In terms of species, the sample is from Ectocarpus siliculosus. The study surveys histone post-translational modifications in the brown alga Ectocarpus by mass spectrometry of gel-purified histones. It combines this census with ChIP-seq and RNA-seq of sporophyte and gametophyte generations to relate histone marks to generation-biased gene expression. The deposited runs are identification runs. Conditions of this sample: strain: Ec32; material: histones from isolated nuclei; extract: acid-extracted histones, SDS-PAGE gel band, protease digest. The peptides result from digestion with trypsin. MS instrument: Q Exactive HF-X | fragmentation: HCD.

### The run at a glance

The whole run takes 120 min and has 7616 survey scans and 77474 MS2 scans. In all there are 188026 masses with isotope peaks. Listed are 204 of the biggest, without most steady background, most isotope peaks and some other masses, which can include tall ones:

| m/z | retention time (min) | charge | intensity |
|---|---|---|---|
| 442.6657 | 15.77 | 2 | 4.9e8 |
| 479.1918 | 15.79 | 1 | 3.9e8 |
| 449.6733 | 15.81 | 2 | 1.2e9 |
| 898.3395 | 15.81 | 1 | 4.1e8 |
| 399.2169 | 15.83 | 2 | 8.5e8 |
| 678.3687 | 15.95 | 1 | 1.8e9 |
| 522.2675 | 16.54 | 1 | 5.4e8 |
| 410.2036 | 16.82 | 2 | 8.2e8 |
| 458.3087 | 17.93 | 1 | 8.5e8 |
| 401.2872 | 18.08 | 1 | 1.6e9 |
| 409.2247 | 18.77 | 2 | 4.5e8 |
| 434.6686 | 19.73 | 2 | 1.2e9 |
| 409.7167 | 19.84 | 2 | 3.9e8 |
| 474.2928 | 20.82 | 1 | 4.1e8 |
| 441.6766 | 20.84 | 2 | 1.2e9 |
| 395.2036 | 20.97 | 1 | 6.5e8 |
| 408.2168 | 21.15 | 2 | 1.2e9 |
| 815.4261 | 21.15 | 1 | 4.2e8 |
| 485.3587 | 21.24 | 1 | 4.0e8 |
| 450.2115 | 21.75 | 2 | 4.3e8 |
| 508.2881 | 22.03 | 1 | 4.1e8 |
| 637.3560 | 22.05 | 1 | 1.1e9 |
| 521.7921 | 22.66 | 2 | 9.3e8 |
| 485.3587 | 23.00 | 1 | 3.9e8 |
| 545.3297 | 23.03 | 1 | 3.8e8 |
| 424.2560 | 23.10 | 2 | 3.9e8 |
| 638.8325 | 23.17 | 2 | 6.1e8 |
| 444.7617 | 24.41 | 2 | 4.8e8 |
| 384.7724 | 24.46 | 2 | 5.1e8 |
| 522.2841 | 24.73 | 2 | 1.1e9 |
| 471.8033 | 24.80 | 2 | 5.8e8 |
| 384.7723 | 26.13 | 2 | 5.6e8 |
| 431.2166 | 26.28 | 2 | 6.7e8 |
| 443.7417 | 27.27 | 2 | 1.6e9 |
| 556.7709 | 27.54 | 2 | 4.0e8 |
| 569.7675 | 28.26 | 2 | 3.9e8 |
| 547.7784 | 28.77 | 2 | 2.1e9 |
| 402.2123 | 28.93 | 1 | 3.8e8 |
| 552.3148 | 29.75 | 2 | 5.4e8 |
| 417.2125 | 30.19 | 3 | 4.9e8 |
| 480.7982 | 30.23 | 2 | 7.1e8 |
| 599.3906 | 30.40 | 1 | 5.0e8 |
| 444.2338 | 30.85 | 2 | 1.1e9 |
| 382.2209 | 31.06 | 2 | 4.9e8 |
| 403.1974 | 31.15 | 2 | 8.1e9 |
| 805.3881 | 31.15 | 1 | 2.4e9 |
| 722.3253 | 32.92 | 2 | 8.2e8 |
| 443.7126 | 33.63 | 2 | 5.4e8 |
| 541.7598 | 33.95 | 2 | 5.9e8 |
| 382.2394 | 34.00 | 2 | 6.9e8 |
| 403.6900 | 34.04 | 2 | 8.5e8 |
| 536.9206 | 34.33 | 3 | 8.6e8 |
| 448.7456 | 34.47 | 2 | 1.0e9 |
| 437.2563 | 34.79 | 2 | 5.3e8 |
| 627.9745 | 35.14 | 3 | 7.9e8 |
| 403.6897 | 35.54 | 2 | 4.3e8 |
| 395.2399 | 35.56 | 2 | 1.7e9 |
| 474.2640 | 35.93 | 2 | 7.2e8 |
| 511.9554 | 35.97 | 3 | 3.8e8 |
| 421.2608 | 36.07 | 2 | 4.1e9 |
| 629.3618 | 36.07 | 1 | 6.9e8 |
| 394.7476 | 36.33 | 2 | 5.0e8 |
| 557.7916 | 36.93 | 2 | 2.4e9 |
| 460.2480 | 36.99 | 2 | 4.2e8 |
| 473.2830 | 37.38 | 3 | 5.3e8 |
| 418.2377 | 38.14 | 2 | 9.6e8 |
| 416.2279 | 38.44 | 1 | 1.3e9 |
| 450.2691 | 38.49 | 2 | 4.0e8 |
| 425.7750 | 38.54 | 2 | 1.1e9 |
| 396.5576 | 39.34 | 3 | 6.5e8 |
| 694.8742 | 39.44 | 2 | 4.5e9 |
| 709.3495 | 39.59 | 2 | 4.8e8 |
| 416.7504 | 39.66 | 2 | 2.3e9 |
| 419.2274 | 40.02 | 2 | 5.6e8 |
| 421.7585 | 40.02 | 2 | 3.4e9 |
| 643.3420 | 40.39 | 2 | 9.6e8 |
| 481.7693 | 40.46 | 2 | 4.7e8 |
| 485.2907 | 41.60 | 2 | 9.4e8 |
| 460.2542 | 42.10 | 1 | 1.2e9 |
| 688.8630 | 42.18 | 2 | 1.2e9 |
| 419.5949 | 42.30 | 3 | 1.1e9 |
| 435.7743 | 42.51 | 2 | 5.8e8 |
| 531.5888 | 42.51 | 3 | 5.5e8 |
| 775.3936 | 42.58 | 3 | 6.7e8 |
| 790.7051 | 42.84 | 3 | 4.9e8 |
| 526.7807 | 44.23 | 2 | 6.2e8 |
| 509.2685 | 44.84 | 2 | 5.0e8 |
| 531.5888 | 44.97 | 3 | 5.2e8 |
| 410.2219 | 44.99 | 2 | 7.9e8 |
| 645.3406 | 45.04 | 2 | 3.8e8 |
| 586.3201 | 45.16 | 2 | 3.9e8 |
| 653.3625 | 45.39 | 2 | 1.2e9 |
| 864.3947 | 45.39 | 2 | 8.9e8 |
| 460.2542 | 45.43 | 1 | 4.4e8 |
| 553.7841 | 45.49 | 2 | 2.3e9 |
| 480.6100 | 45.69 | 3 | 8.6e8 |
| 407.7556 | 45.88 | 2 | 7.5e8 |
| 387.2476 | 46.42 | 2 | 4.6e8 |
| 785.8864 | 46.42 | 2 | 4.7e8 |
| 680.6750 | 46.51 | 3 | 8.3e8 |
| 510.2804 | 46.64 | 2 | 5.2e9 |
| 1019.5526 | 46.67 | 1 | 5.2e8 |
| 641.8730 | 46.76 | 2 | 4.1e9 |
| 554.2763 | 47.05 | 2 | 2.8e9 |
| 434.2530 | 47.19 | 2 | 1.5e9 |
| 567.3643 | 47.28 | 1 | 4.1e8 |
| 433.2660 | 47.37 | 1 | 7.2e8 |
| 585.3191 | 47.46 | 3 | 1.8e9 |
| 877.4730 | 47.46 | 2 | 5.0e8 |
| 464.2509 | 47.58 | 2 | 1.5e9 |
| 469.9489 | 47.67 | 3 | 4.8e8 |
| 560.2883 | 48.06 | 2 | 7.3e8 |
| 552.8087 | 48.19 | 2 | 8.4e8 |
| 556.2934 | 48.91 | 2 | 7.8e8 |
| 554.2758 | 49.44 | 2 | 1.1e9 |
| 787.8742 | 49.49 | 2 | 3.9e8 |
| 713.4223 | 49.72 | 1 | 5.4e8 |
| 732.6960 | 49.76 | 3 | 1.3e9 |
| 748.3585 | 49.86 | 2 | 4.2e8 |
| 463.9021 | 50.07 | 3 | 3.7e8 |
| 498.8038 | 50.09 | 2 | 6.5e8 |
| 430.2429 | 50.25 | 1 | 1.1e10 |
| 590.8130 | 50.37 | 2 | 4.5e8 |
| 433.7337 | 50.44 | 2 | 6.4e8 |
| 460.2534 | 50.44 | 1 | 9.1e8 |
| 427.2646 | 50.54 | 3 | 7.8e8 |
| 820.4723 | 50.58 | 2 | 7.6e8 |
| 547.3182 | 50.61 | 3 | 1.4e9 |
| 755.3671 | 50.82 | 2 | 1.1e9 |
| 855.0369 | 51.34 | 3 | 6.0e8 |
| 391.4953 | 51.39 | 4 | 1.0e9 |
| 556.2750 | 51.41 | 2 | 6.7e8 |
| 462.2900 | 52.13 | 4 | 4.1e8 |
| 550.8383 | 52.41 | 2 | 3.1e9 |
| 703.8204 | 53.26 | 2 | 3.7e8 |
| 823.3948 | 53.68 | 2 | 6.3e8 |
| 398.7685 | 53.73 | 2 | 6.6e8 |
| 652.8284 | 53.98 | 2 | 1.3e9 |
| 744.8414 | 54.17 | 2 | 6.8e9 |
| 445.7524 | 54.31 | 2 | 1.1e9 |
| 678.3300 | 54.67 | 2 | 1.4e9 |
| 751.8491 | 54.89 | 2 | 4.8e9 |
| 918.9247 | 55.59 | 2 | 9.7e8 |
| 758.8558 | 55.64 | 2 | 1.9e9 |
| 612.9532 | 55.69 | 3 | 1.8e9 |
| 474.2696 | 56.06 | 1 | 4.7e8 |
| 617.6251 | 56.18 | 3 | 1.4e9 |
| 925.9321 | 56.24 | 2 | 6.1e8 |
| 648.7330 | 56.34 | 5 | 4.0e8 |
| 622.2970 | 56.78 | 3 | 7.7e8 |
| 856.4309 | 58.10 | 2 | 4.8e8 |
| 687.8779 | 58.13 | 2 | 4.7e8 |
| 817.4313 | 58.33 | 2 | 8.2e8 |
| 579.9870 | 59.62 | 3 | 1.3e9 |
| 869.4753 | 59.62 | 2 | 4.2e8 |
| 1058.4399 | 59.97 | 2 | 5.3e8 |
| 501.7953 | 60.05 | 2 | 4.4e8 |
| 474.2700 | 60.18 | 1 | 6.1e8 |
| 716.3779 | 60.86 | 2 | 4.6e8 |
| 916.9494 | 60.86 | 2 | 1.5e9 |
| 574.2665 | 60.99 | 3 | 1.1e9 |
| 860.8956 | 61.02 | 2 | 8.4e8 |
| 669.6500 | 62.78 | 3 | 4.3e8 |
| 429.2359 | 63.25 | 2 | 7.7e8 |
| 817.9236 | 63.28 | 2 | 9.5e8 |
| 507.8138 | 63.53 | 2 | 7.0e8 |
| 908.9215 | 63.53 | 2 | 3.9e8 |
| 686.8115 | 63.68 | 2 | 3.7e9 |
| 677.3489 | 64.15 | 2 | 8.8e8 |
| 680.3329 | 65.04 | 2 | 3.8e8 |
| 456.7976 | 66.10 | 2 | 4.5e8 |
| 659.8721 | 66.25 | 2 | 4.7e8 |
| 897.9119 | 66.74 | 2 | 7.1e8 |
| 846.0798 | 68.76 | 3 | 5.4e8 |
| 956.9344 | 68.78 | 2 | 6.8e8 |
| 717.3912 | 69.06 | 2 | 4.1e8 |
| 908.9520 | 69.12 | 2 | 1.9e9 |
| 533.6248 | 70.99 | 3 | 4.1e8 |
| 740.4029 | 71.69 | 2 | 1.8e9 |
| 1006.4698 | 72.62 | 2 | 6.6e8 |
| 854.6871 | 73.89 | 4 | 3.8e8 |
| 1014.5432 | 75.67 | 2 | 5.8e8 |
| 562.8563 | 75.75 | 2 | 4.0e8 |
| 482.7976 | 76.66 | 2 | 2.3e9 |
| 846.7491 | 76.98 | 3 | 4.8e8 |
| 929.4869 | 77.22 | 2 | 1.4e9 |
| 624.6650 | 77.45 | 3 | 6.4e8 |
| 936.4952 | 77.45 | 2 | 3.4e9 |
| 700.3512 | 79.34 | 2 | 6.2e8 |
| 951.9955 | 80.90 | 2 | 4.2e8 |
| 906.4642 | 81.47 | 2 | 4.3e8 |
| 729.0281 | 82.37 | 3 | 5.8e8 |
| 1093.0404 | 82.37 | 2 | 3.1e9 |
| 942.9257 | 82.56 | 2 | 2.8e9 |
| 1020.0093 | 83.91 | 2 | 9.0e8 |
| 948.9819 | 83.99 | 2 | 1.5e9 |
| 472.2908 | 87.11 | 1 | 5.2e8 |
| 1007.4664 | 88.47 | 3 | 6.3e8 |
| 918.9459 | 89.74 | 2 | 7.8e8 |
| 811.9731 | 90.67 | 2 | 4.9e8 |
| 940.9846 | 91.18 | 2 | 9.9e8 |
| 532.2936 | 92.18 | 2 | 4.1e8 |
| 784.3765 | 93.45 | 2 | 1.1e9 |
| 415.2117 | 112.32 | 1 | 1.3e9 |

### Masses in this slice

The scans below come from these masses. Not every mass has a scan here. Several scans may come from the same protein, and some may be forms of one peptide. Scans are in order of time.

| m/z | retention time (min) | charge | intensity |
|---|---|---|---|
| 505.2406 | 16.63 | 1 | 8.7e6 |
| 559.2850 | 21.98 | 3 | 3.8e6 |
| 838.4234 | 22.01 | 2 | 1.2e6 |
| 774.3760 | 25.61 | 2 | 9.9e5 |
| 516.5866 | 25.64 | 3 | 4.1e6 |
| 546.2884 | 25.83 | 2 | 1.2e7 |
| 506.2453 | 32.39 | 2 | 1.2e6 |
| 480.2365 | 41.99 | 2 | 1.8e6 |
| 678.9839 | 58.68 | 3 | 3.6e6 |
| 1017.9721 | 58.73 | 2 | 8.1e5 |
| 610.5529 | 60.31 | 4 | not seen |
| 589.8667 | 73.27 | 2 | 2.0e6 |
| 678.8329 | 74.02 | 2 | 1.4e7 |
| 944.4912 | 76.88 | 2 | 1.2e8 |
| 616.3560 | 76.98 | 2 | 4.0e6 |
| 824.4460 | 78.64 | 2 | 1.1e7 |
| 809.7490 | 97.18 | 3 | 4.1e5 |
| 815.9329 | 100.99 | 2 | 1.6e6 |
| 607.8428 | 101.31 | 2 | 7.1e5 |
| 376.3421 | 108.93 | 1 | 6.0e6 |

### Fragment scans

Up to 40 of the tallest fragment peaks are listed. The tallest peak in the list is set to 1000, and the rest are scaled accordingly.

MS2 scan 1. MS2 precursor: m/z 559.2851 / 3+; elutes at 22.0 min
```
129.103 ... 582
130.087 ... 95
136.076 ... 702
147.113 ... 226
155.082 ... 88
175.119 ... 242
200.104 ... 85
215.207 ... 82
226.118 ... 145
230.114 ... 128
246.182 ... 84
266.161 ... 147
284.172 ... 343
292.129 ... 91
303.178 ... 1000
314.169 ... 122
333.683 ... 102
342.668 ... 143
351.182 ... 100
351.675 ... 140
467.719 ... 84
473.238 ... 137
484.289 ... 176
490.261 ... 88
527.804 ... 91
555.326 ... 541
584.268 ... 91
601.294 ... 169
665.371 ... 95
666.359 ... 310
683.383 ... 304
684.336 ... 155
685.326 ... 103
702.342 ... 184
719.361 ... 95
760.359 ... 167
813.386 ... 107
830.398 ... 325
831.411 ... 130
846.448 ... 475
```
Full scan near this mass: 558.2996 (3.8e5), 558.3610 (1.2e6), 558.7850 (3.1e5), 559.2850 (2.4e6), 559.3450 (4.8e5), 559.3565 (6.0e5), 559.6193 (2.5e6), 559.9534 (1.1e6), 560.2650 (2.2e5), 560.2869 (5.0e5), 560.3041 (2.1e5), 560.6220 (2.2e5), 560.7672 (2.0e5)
What each peak is:
147.113  y1
284.172  y2
484.289  y4
555.326  y5
683.383  y6
846.448  y7
473.238  b4
601.294  b5
702.342  b6
351.675  b6(2+)
830.398  b7
129.103  y1-H2O
130.087  y1-NH3
266.161  y2-H2O
665.371  y6-H2O
666.359  y6-NH3
333.683  y6-NH3(2+)
584.268  b5-NH3
684.336  b6-H2O
342.668  b6-H2O(2+)
200.104  internal QA
230.114  internal TQ
292.129  internal QY
136.076  immonium Y
Proposed peptide: KTQDQTQYQASLHK
Estimated probability: 99%
Protein: Eukaryotic translation initiation factor 4E like2 (EIF4E-like2, D7FIH1)

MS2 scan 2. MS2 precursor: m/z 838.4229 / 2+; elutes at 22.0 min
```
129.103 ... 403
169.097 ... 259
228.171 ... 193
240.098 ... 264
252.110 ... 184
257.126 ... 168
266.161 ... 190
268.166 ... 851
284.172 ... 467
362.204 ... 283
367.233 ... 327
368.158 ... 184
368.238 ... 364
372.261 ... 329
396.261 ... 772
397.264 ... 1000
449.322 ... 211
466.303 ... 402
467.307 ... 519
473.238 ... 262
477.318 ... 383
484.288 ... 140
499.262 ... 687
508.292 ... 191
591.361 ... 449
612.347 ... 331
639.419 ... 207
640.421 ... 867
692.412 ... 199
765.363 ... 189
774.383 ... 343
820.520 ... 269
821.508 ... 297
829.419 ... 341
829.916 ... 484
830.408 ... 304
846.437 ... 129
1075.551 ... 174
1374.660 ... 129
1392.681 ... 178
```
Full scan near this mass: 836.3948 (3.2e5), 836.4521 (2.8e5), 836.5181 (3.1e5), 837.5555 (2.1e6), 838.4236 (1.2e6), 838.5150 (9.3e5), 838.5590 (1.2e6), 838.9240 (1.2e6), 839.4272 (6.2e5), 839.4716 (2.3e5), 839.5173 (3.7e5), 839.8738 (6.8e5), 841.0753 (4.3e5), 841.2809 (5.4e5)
The same neutral mass as scan 1, in a different charge state and at about the same time. The peaks in common include scan 1's b4, b7, y2, y4 and y7.
What each peak is:
284.172  y2
397.264  y3
484.288  y4
846.437  y7
1075.551  y9
774.383  y13(2+)
473.238  b4
830.408  b7
1392.681  b12
765.363  b13(2+)
129.103  y1-H2O
266.161  y2-H2O
1374.660  b12-H2O
829.419  p-H2O(2+)
829.916  p-NH3(2+)
Proposed peptide: KTQDQTQYQASLHK
Estimated probability: 99%
Protein: Eukaryotic translation initiation factor 4E like2 (EIF4E-like2, D7FIH1)

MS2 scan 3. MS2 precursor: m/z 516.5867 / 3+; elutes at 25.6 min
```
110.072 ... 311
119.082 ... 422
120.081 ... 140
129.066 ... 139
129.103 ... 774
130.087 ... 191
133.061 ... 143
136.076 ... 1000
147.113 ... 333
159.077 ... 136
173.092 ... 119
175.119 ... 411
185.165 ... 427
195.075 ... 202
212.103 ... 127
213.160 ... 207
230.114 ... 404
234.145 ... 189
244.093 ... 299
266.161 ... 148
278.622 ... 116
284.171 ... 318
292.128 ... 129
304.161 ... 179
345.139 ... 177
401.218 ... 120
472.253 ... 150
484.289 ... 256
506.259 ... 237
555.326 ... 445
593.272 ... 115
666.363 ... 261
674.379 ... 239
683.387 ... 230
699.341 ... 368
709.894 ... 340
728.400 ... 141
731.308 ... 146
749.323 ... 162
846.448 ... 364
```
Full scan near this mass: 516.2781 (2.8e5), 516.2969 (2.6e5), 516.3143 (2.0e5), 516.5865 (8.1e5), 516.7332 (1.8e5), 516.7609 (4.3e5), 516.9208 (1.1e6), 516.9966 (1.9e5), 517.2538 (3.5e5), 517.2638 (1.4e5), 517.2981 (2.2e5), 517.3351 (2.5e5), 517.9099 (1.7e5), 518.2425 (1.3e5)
Relative to scan 2, the neutral mass is about 128.09 Da lighter. Shared peaks include that scan's y2, y4 and y7. Shifted by that mass: that scan's b4 to 345.139 (b3 here).
What each peak is:
147.113  y1
284.171  y2
484.289  y4
555.326  y5
683.387  y6
846.448  y7
230.114  b2
345.139  b3
129.103  y1-H2O
130.087  y1-NH3
266.161  y2-H2O
666.363  y6-NH3
212.103  b2-H2O
159.077  internal AS
244.093  internal QD
292.128  internal QY
110.072  immonium H
136.076  immonium Y
Proposed peptide: TQDQTQYQASLHK
Estimated probability: 99%
Protein: Eukaryotic translation initiation factor 4E like2 (EIF4E-like2, D7FIH1)

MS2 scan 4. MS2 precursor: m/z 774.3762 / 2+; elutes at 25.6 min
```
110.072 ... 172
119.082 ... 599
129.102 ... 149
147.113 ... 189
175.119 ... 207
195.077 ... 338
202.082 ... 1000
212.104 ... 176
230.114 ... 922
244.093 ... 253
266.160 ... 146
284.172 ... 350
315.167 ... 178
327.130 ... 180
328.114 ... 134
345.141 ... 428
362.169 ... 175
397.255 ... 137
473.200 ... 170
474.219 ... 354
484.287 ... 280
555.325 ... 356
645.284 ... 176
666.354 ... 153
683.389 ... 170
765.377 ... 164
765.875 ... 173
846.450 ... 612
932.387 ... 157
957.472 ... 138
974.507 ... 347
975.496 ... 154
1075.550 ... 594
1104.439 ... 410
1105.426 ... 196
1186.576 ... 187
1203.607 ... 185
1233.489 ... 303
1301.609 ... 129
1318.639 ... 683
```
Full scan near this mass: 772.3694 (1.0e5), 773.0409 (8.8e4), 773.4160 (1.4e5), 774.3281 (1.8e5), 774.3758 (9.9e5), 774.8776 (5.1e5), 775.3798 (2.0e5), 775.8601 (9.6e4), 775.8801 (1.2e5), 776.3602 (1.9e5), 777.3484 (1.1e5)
The same neutral mass as scan 3, at another charge and at about the same time. Recurring here: scan 3's b2, b3, y1, y2, y4, y5, y6 and y7.
What each peak is:
147.113  y1
284.172  y2
397.255  y3
484.287  y4
555.325  y5
683.389  y6
846.450  y7
974.507  y8
1075.550  y9
1203.607  y10
1318.639  y11
230.114  b2
345.141  b3
473.200  b4
129.102  y1-H2O
266.160  y2-H2O
666.354  y6-NH3
957.472  y8-NH3
1186.576  y10-NH3
1301.609  y11-NH3
212.104  b2-H2O
327.130  b3-H2O
328.114  b3-NH3
765.377  p-H2O(2+)
244.093  internal QD
110.072  immonium H
765.875  p-H2O(2+)+i
Proposed peptide: TQDQTQYQASLHK
Estimated probability: 99%
Protein: Eukaryotic translation initiation factor 4E like2 (EIF4E-like2, D7FIH1)

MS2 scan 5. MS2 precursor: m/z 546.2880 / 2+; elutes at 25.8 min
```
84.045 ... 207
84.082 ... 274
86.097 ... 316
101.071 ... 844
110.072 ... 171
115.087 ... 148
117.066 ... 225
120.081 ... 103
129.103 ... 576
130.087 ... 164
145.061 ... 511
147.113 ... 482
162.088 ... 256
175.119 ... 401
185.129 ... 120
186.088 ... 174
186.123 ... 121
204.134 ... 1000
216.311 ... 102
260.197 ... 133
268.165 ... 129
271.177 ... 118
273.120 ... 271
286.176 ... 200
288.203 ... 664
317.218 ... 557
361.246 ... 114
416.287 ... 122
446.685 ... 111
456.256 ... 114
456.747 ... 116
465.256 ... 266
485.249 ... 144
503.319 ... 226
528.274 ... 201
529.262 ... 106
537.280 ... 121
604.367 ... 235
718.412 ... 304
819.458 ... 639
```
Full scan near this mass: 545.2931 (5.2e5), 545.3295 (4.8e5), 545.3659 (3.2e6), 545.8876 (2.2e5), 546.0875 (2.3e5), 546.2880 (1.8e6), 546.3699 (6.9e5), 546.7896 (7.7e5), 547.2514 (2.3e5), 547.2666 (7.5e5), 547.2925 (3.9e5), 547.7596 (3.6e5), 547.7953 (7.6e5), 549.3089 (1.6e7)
What each peak is:
147.113  y1
204.134  y2
317.218  y3
416.287  y4
503.319  y5
604.367  y6
718.412  y7
819.458  y8
145.061  b2
273.120  b3
129.103  y1-H2O
130.087  y1-NH3
186.123  y2-H2O
465.256  y9-H2O(2+)
117.066  a2
537.280  p-H2O(2+)
186.088  internal GQ
84.045  immonium Q-NH3
84.082  immonium K-NH3
86.097  immonium L/I
101.071  immonium Q
Proposed peptide: SGQTNTSVLGK
Estimated probability: 99%
Protein: Eukaryotic translation initiation factor 4E like2 (EIF4E-like2, D7FIH1)

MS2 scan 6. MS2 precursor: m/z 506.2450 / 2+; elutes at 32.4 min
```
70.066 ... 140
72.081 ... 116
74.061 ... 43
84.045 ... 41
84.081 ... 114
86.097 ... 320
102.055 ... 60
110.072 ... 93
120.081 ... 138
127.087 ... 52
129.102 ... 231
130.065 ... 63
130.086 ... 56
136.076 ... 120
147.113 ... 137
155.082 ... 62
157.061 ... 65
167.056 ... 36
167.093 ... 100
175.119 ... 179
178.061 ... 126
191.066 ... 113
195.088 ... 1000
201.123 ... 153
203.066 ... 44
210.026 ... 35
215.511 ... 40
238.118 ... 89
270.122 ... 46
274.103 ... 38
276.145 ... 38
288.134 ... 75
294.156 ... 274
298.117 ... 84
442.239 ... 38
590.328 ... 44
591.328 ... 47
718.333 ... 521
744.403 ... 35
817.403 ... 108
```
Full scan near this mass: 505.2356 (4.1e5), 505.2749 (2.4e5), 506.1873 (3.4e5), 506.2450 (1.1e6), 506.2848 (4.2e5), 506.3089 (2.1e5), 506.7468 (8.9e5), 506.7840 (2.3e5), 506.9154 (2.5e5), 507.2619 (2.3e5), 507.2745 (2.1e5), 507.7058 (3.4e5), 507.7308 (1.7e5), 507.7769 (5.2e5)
What each peak is:
175.119  y1
718.333  y5
817.403  y6
195.088  b2
294.156  b3
276.145  b3-H2O
167.093  a2
70.066  immonium P
72.081  immonium V
84.045  immonium E-H2O
102.055  immonium E
110.072  immonium H
Proposed peptide: GHVPMWER
Estimated probability: 90%
Protein: Eukaryotic translation initiation factor 4E like2 (EIF4E-like2, D7FIH1)

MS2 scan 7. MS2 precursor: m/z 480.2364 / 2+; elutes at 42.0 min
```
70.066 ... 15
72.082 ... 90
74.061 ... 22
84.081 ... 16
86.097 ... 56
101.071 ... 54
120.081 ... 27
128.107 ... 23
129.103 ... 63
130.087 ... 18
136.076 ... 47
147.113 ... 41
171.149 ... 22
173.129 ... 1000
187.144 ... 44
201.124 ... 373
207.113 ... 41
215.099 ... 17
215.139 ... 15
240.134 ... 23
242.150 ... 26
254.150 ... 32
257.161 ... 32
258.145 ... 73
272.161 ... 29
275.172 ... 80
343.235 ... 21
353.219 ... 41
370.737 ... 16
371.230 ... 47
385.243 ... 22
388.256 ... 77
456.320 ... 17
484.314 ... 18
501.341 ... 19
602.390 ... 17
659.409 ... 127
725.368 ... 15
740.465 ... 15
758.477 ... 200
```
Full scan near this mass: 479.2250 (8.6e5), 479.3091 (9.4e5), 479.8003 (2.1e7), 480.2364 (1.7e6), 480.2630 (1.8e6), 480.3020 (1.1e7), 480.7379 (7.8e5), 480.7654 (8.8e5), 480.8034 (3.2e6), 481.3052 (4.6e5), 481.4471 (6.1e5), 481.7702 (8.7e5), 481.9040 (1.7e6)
What each peak is:
147.113  y1
725.368  y6
129.103  y1-H2O
130.087  y1-NH3
201.124  y4-NH3(2+)
207.113  a2
254.150  internal AVT-H2O
272.161  internal AVT
72.082  immonium V
74.061  immonium T
84.081  immonium K-NH3
120.081  immonium F
136.076  immonium Y
Proposed peptide: AYC[+57.0215]FAVTK
Estimated probability: 40%
Other candidates: something else 60%
Protein: Eukaryotic translation initiation factor 4E like2 (EIF4E-like2, D7FIH1), if the peptide is right
Likely also present: TVVGTIIQK (2+), giving y2 275.172, y3 388.256, y4 501.341, y5 602.390, y6 659.409, y7 758.477

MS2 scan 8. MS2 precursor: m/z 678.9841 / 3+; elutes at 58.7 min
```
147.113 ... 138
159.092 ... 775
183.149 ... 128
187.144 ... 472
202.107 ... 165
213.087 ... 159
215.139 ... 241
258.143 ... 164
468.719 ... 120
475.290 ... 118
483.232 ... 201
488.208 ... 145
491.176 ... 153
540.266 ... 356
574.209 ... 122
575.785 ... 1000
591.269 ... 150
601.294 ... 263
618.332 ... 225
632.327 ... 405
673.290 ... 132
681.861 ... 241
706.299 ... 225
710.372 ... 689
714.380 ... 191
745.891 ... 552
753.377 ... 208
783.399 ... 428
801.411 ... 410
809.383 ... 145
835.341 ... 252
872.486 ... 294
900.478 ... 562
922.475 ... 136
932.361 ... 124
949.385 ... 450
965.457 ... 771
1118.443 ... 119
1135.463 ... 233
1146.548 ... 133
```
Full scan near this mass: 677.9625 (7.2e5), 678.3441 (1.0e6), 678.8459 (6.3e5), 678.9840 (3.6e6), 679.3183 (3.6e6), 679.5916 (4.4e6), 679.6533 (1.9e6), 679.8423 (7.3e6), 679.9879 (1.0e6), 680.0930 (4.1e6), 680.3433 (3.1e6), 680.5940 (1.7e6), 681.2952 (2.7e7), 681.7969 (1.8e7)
What each peak is:
147.113  y1
591.269  y5
706.299  y6
835.341  y7
949.385  y8
1135.463  y9
488.208  b4
601.294  b5
714.380  b6
801.411  b7
900.478  b8
258.143  y2-H2O
932.361  y8-NH3
1118.443  y9-NH3
965.457  y16-H2O(2+)
783.399  b7-H2O
872.486  a8
159.092  immonium W
Proposed peptide: SREDLLSVWNEDNSNEK
Estimated probability: 99%
Protein: Eukaryotic translation initiation factor 4E like2 (EIF4E-like2, D7FIH1)

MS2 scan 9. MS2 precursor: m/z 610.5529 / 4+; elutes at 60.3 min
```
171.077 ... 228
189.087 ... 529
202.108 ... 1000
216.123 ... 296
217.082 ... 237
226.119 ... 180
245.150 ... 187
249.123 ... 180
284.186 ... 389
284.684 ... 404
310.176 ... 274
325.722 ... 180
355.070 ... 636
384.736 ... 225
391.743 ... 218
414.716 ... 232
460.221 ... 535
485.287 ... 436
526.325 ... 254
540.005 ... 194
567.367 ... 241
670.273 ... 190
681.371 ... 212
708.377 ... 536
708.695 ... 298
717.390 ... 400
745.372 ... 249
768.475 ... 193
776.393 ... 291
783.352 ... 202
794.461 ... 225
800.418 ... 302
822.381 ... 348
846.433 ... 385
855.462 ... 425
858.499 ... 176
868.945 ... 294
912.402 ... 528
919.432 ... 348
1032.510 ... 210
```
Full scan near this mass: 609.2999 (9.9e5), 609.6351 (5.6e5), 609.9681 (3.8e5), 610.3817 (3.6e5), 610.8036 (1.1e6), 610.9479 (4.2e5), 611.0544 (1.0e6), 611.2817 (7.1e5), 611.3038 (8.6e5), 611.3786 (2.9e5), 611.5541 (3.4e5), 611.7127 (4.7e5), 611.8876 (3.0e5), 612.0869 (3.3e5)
What each peak is: none
Proposed peptide: no confident match

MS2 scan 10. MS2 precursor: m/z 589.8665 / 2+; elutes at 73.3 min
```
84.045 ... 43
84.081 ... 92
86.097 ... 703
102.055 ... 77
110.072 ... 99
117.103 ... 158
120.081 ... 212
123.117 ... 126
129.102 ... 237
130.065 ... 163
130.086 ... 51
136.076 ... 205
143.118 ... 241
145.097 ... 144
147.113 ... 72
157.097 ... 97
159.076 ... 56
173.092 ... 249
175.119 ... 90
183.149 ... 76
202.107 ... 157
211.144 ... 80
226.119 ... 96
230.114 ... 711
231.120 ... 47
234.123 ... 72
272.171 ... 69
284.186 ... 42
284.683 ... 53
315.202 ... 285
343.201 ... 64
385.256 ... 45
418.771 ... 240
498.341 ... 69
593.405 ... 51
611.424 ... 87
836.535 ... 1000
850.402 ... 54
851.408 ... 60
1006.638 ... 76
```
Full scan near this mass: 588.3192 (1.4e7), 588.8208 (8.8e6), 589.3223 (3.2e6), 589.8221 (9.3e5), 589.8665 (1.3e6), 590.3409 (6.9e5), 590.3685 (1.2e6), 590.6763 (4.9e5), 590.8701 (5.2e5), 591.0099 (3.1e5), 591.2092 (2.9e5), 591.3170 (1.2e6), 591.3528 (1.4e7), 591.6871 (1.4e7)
What each peak is:
175.119  y1
272.171  y2
385.256  y3
498.341  y4
611.424  y5
836.535  y7
418.771  y7(2+)
1006.638  y9
173.092  b2
230.114  b3
343.201  b4
145.097  a2
315.202  a4
183.149  internal IP-CO
211.144  internal IP
226.119  internal PQ
84.045  immonium Q-NH3
86.097  immonium L/I
231.120  b3+i
Proposed peptide: TAGIPQLLLPR
Estimated probability: 99%
Protein: Uncharacterized protein (Esi_0143_0016, D7FKB8)

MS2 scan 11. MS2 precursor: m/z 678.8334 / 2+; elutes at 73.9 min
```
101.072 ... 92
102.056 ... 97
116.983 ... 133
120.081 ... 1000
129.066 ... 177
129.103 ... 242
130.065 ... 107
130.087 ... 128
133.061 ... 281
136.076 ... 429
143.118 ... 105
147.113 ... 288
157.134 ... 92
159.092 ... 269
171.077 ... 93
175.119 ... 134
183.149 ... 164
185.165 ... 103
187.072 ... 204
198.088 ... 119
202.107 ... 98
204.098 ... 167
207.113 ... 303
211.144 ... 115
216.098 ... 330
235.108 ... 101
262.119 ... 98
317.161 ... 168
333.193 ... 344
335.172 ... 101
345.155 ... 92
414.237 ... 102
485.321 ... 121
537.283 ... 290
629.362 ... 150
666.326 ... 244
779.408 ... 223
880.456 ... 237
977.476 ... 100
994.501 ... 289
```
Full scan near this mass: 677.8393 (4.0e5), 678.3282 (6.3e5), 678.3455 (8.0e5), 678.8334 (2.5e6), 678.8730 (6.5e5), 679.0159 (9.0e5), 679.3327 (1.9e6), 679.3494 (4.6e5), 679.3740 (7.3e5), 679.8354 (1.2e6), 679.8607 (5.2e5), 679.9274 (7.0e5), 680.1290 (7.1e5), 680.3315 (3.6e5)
What each peak is:
147.113  y1
333.193  y2
537.283  y4
666.326  y5
779.408  y6
880.456  y7
994.501  y8
129.066  b2
216.098  b3
129.103  y1-H2O
130.087  y1-NH3
977.476  y8-NH3
198.088  b3-H2O
345.155  b4-H2O
101.072  a2
187.072  internal EG
207.113  internal SF-CO
235.108  internal SF
262.119  internal FN
102.056  immonium E
120.081  immonium F
159.092  immonium W
Proposed peptide: AGSFNTLEGFWK
Estimated probability: 99%
Protein: Eukaryotic translation initiation factor 4E like2 (EIF4E-like2, D7FIH1)

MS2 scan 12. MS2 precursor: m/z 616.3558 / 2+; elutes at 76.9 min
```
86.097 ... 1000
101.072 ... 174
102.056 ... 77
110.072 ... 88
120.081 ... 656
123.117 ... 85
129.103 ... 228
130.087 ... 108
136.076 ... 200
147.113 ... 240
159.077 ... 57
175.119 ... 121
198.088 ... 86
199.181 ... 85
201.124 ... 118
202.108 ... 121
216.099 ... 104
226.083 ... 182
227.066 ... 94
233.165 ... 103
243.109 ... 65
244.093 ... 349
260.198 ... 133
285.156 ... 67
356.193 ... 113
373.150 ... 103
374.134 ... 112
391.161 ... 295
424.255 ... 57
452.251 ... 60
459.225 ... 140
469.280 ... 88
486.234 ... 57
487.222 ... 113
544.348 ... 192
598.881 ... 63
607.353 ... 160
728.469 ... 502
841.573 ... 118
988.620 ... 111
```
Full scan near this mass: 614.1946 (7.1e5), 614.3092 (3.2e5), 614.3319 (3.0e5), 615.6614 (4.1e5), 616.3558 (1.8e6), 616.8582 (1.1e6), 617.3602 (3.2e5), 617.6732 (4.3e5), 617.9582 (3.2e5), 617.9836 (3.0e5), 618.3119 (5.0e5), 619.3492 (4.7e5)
What each peak is:
147.113  y1
260.198  y2
544.348  y5
728.469  y7
988.620  y9
244.093  b2
391.161  b3
129.103  y1-H2O
130.087  y1-NH3
226.083  b2-H2O
227.066  b2-NH3
373.150  b3-H2O
374.134  b3-NH3
486.234  b4-H2O
487.222  b4-NH3
101.072  a1
216.099  a2
607.353  p-H2O(2+)
243.109  internal AGN
285.156  internal GNL
356.193  internal LAGN
86.097  immonium L/I
120.081  immonium F
Proposed peptide: QDFILAGNLLK
Estimated probability: 99%
Protein: PH domain-containing protein (Esi_0073_0114, D7G6C9)

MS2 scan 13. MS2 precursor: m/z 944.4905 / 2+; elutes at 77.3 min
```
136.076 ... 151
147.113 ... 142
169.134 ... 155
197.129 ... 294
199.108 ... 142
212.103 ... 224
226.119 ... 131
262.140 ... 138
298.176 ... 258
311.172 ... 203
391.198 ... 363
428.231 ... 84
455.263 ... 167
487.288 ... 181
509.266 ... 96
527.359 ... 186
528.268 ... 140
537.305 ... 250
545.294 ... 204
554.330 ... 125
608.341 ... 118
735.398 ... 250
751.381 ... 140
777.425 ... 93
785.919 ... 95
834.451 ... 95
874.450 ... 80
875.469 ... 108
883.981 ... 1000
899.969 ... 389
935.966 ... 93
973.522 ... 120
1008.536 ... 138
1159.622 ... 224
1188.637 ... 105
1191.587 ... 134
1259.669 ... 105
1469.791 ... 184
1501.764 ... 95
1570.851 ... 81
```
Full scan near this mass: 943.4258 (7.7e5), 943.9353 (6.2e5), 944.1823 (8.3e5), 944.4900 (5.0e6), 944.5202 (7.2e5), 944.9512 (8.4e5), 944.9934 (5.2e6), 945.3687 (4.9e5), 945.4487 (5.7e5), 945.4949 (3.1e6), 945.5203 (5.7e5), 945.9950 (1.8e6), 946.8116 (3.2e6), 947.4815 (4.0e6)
What each peak is:
147.113  y1
487.288  y5
428.231  b3
935.966  p-NH3(2+)
Proposed peptide: WLQVLDSTSELEPGSVK
Estimated probability: 35%
Other candidates: something else 65%
Protein: Rieske domain-containing protein (Esi_0049_0109, D7G2Z6), if the peptide is right

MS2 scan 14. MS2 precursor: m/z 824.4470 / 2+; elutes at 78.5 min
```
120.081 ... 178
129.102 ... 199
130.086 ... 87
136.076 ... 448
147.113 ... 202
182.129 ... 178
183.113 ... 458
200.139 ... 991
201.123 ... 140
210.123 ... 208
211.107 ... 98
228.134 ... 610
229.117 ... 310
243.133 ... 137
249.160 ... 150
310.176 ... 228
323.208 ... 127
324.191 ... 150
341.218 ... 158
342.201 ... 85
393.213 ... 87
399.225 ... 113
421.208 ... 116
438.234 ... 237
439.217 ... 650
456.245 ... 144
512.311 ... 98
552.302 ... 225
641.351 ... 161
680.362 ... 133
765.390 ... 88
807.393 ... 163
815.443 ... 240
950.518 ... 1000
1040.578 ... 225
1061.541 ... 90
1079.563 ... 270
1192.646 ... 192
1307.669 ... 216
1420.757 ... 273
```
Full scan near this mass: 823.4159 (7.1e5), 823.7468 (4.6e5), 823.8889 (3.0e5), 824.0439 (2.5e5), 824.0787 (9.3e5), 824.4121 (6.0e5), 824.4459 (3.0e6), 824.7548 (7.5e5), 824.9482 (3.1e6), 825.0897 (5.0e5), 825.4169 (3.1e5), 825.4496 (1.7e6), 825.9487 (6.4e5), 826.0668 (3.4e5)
What each peak is:
147.113  y1
310.176  y2
439.217  y3
552.302  y4
950.518  y8
1079.563  y9
1192.646  y10
1307.669  y11
1420.757  y12
228.134  b2
341.218  b3
456.245  b4
129.102  y1-H2O
130.086  y1-NH3
421.208  y3-H2O
210.123  b2-H2O
211.107  b2-NH3
323.208  b3-H2O
324.191  b3-NH3
438.234  b4-H2O
680.362  b6-H2O
200.139  a2
815.443  p-H2O(2+)
201.123  internal LD-CO
229.117  internal LD
243.133  internal LE
342.201  internal LDL
399.225  internal PSTL
512.311  internal PSTLI
641.351  internal PSTLIE
136.076  immonium Y
Proposed peptide: QVLDLEPSTLIEYK
Estimated probability: 99%
Protein: Eukaryotic translation initiation factor 4E like2 (EIF4E-like2, D7FIH1)

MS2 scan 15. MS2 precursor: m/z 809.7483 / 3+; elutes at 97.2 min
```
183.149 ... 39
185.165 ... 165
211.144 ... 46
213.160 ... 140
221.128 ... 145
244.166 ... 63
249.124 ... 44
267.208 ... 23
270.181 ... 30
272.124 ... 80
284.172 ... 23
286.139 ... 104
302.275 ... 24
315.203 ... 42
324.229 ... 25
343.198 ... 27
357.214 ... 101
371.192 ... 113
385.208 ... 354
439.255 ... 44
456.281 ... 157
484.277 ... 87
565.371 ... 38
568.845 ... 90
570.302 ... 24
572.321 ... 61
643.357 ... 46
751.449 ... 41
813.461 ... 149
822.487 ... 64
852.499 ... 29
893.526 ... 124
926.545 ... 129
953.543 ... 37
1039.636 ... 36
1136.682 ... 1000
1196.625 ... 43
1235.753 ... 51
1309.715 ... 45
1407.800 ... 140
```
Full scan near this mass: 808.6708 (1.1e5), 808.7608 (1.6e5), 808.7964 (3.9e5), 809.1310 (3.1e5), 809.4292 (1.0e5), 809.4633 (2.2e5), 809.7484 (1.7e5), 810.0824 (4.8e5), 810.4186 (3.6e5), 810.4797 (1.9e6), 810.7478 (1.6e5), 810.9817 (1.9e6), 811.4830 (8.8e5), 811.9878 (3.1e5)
What each peak is:
284.172  y2
852.499  y8
953.543  y9
1196.625  y11
1309.715  y12
249.124  b2
221.128  a2
Proposed peptide: TFADNGLNWVINETGLDALVHK
Estimated probability: 90%
Protein: Uncharacterized protein (Esi_0143_0016, D7FKB8)
Likely also present: VLGDVPILGLAWAAPK (2+), giving b2 213.160, y2 244.166, b3 270.181, y3 315.203, b4 385.208, b5 484.277, y5 572.321, y6 643.357, y8 813.461, y9 926.545, y10 1039.636, y11 1136.682, y12 1235.753, y14 1407.800

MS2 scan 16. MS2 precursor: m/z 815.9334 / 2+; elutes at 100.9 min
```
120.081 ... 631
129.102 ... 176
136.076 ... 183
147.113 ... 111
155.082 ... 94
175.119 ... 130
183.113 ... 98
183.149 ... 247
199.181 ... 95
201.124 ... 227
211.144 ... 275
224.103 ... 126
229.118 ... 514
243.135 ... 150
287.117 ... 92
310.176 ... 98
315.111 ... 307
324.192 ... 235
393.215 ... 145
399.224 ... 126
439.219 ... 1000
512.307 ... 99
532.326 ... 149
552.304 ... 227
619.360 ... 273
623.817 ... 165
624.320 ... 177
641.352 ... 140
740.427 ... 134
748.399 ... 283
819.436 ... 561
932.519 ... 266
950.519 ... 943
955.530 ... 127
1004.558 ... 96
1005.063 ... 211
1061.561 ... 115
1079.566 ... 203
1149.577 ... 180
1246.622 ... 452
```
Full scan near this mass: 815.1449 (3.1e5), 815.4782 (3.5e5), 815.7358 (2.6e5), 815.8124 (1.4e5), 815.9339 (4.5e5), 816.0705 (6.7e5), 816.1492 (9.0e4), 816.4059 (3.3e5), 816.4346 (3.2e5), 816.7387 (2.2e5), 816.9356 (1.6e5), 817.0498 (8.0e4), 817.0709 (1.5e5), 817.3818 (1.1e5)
Compared with scan 14, this peptide measures about 17.03 Da lighter. Shared peaks include scan 14's y1, y2 and y8. Moved by the same mass: that scan's b3 to 324.192, b4 to 439.219.
What each peak is:
147.113  y1
310.176  y2
950.519  y8
324.192  b3
439.219  b4
552.304  b5
1079.566  b10
129.102  y1-H2O
183.113  a2
399.224  internal PSTL
512.307  internal PSTLI
641.352  internal PSTLIE
136.076  immonium Y
Proposed peptide: [-17.0265]-QVLDLEPSTLIEYK
Estimated probability: 99%
Protein: Eukaryotic translation initiation factor 4E like2 (EIF4E-like2, D7FIH1)
Likely also present: YSSGGMVVSALFPGC[+57.0215]IAESPLFR (3+), giving y1 175.119, y4 532.326, y5 619.360, y6 748.399, y7 819.436, y8 932.519, y10 1149.577, y11 1246.622

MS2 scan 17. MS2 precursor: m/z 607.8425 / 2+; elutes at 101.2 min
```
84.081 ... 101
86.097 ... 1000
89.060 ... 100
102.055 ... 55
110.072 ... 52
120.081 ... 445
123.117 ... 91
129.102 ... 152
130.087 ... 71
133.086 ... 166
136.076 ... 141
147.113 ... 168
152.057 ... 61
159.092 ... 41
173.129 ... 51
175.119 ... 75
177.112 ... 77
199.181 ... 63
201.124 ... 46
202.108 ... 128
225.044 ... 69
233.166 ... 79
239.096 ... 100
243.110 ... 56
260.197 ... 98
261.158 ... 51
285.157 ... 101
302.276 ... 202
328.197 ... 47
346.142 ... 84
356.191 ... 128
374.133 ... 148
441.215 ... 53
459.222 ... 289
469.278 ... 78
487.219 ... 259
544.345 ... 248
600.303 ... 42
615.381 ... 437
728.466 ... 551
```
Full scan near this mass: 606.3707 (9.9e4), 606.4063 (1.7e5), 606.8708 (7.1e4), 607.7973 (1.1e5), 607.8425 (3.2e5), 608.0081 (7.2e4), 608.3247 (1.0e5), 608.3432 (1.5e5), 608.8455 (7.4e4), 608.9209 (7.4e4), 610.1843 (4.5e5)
Relative to scan 12, the neutral mass is about 17.03 Da lighter. Recurring here: scan 12's y1, y2, y5 and y7. Shifted by that mass: that scan's b3 to 374.133.
What each peak is:
147.113  y1
260.197  y2
544.345  y5
615.381  y6
728.466  y7
374.133  b3
487.219  b4
600.303  b5
129.102  y1-H2O
130.087  y1-NH3
346.142  a3
459.222  a4
233.166  internal FI-CO
243.110  internal AGN
261.158  internal FI
285.157  internal GNL
356.191  internal LAGN
84.081  immonium K-NH3
86.097  immonium L/I
120.081  immonium F
Proposed peptide: [-17.0265]-QDFILAGNLLK
Estimated probability: 99%
Protein: PH domain-containing protein (Esi_0073_0114, D7G6C9)

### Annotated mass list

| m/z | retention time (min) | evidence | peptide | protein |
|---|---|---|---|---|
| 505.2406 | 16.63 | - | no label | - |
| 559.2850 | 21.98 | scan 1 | KTQDQTQYQASLHK | EIF4E-like2 |
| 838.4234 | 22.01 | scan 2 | KTQDQTQYQASLHK | EIF4E-like2 |
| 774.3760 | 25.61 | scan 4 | TQDQTQYQASLHK | EIF4E-like2 |
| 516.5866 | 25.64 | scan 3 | TQDQTQYQASLHK | EIF4E-like2 |
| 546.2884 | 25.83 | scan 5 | SGQTNTSVLGK | EIF4E-like2 |
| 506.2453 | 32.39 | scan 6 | GHVPMWER | EIF4E-like2 |
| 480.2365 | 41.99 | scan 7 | AYC[+57.0215]FAVTK (only a guess) | EIF4E-like2, if the peptide is right |
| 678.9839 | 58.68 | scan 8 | SREDLLSVWNEDNSNEK | EIF4E-like2 |
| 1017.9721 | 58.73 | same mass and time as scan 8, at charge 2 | SREDLLSVWNEDNSNEK | EIF4E-like2 |
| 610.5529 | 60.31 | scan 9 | no label | - |
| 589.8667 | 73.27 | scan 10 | TAGIPQLLLPR | Uncharacterized protein (D7FKB8) |
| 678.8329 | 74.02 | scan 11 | AGSFNTLEGFWK | EIF4E-like2 |
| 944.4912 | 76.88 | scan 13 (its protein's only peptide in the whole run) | WLQVLDSTSELEPGSVK (only a guess) | Rieske domain-containing protein (D7G2Z6), if the peptide is right (rests on one peptide) |
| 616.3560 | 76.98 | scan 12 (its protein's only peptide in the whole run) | QDFILAGNLLK | PH domain-containing protein (D7G6C9) (rests on one peptide) |
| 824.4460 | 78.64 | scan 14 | QVLDLEPSTLIEYK | EIF4E-like2 |
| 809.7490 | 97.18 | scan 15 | TFADNGLNWVINETGLDALVHK | Uncharacterized protein (D7FKB8) |
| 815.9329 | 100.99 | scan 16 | [-17.0265]-QVLDLEPSTLIEYK | EIF4E-like2 |
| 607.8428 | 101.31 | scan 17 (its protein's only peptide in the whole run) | [-17.0265]-QDFILAGNLLK | PH domain-containing protein (D7G6C9) (rests on one peptide) |
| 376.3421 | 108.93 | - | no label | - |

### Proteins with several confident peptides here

- Scans 1, 2, 3, 4, 5, 6, 8, 11, 14 and 16: 7 peptides of Eukaryotic translation initiation factor 4E like2 (EIF4E-like2, D7FIH1). These scans cover residues 45-70, 95-102, 117-127, 155-171 and 182-195 of its 227 residues. Scan 7 may belong here too.
- Scans 10 and 15: 2 peptides of Uncharacterized protein (Esi_0143_0016, D7FKB8). These scans cover residues 107-117 and 190-211 of its 421 residues.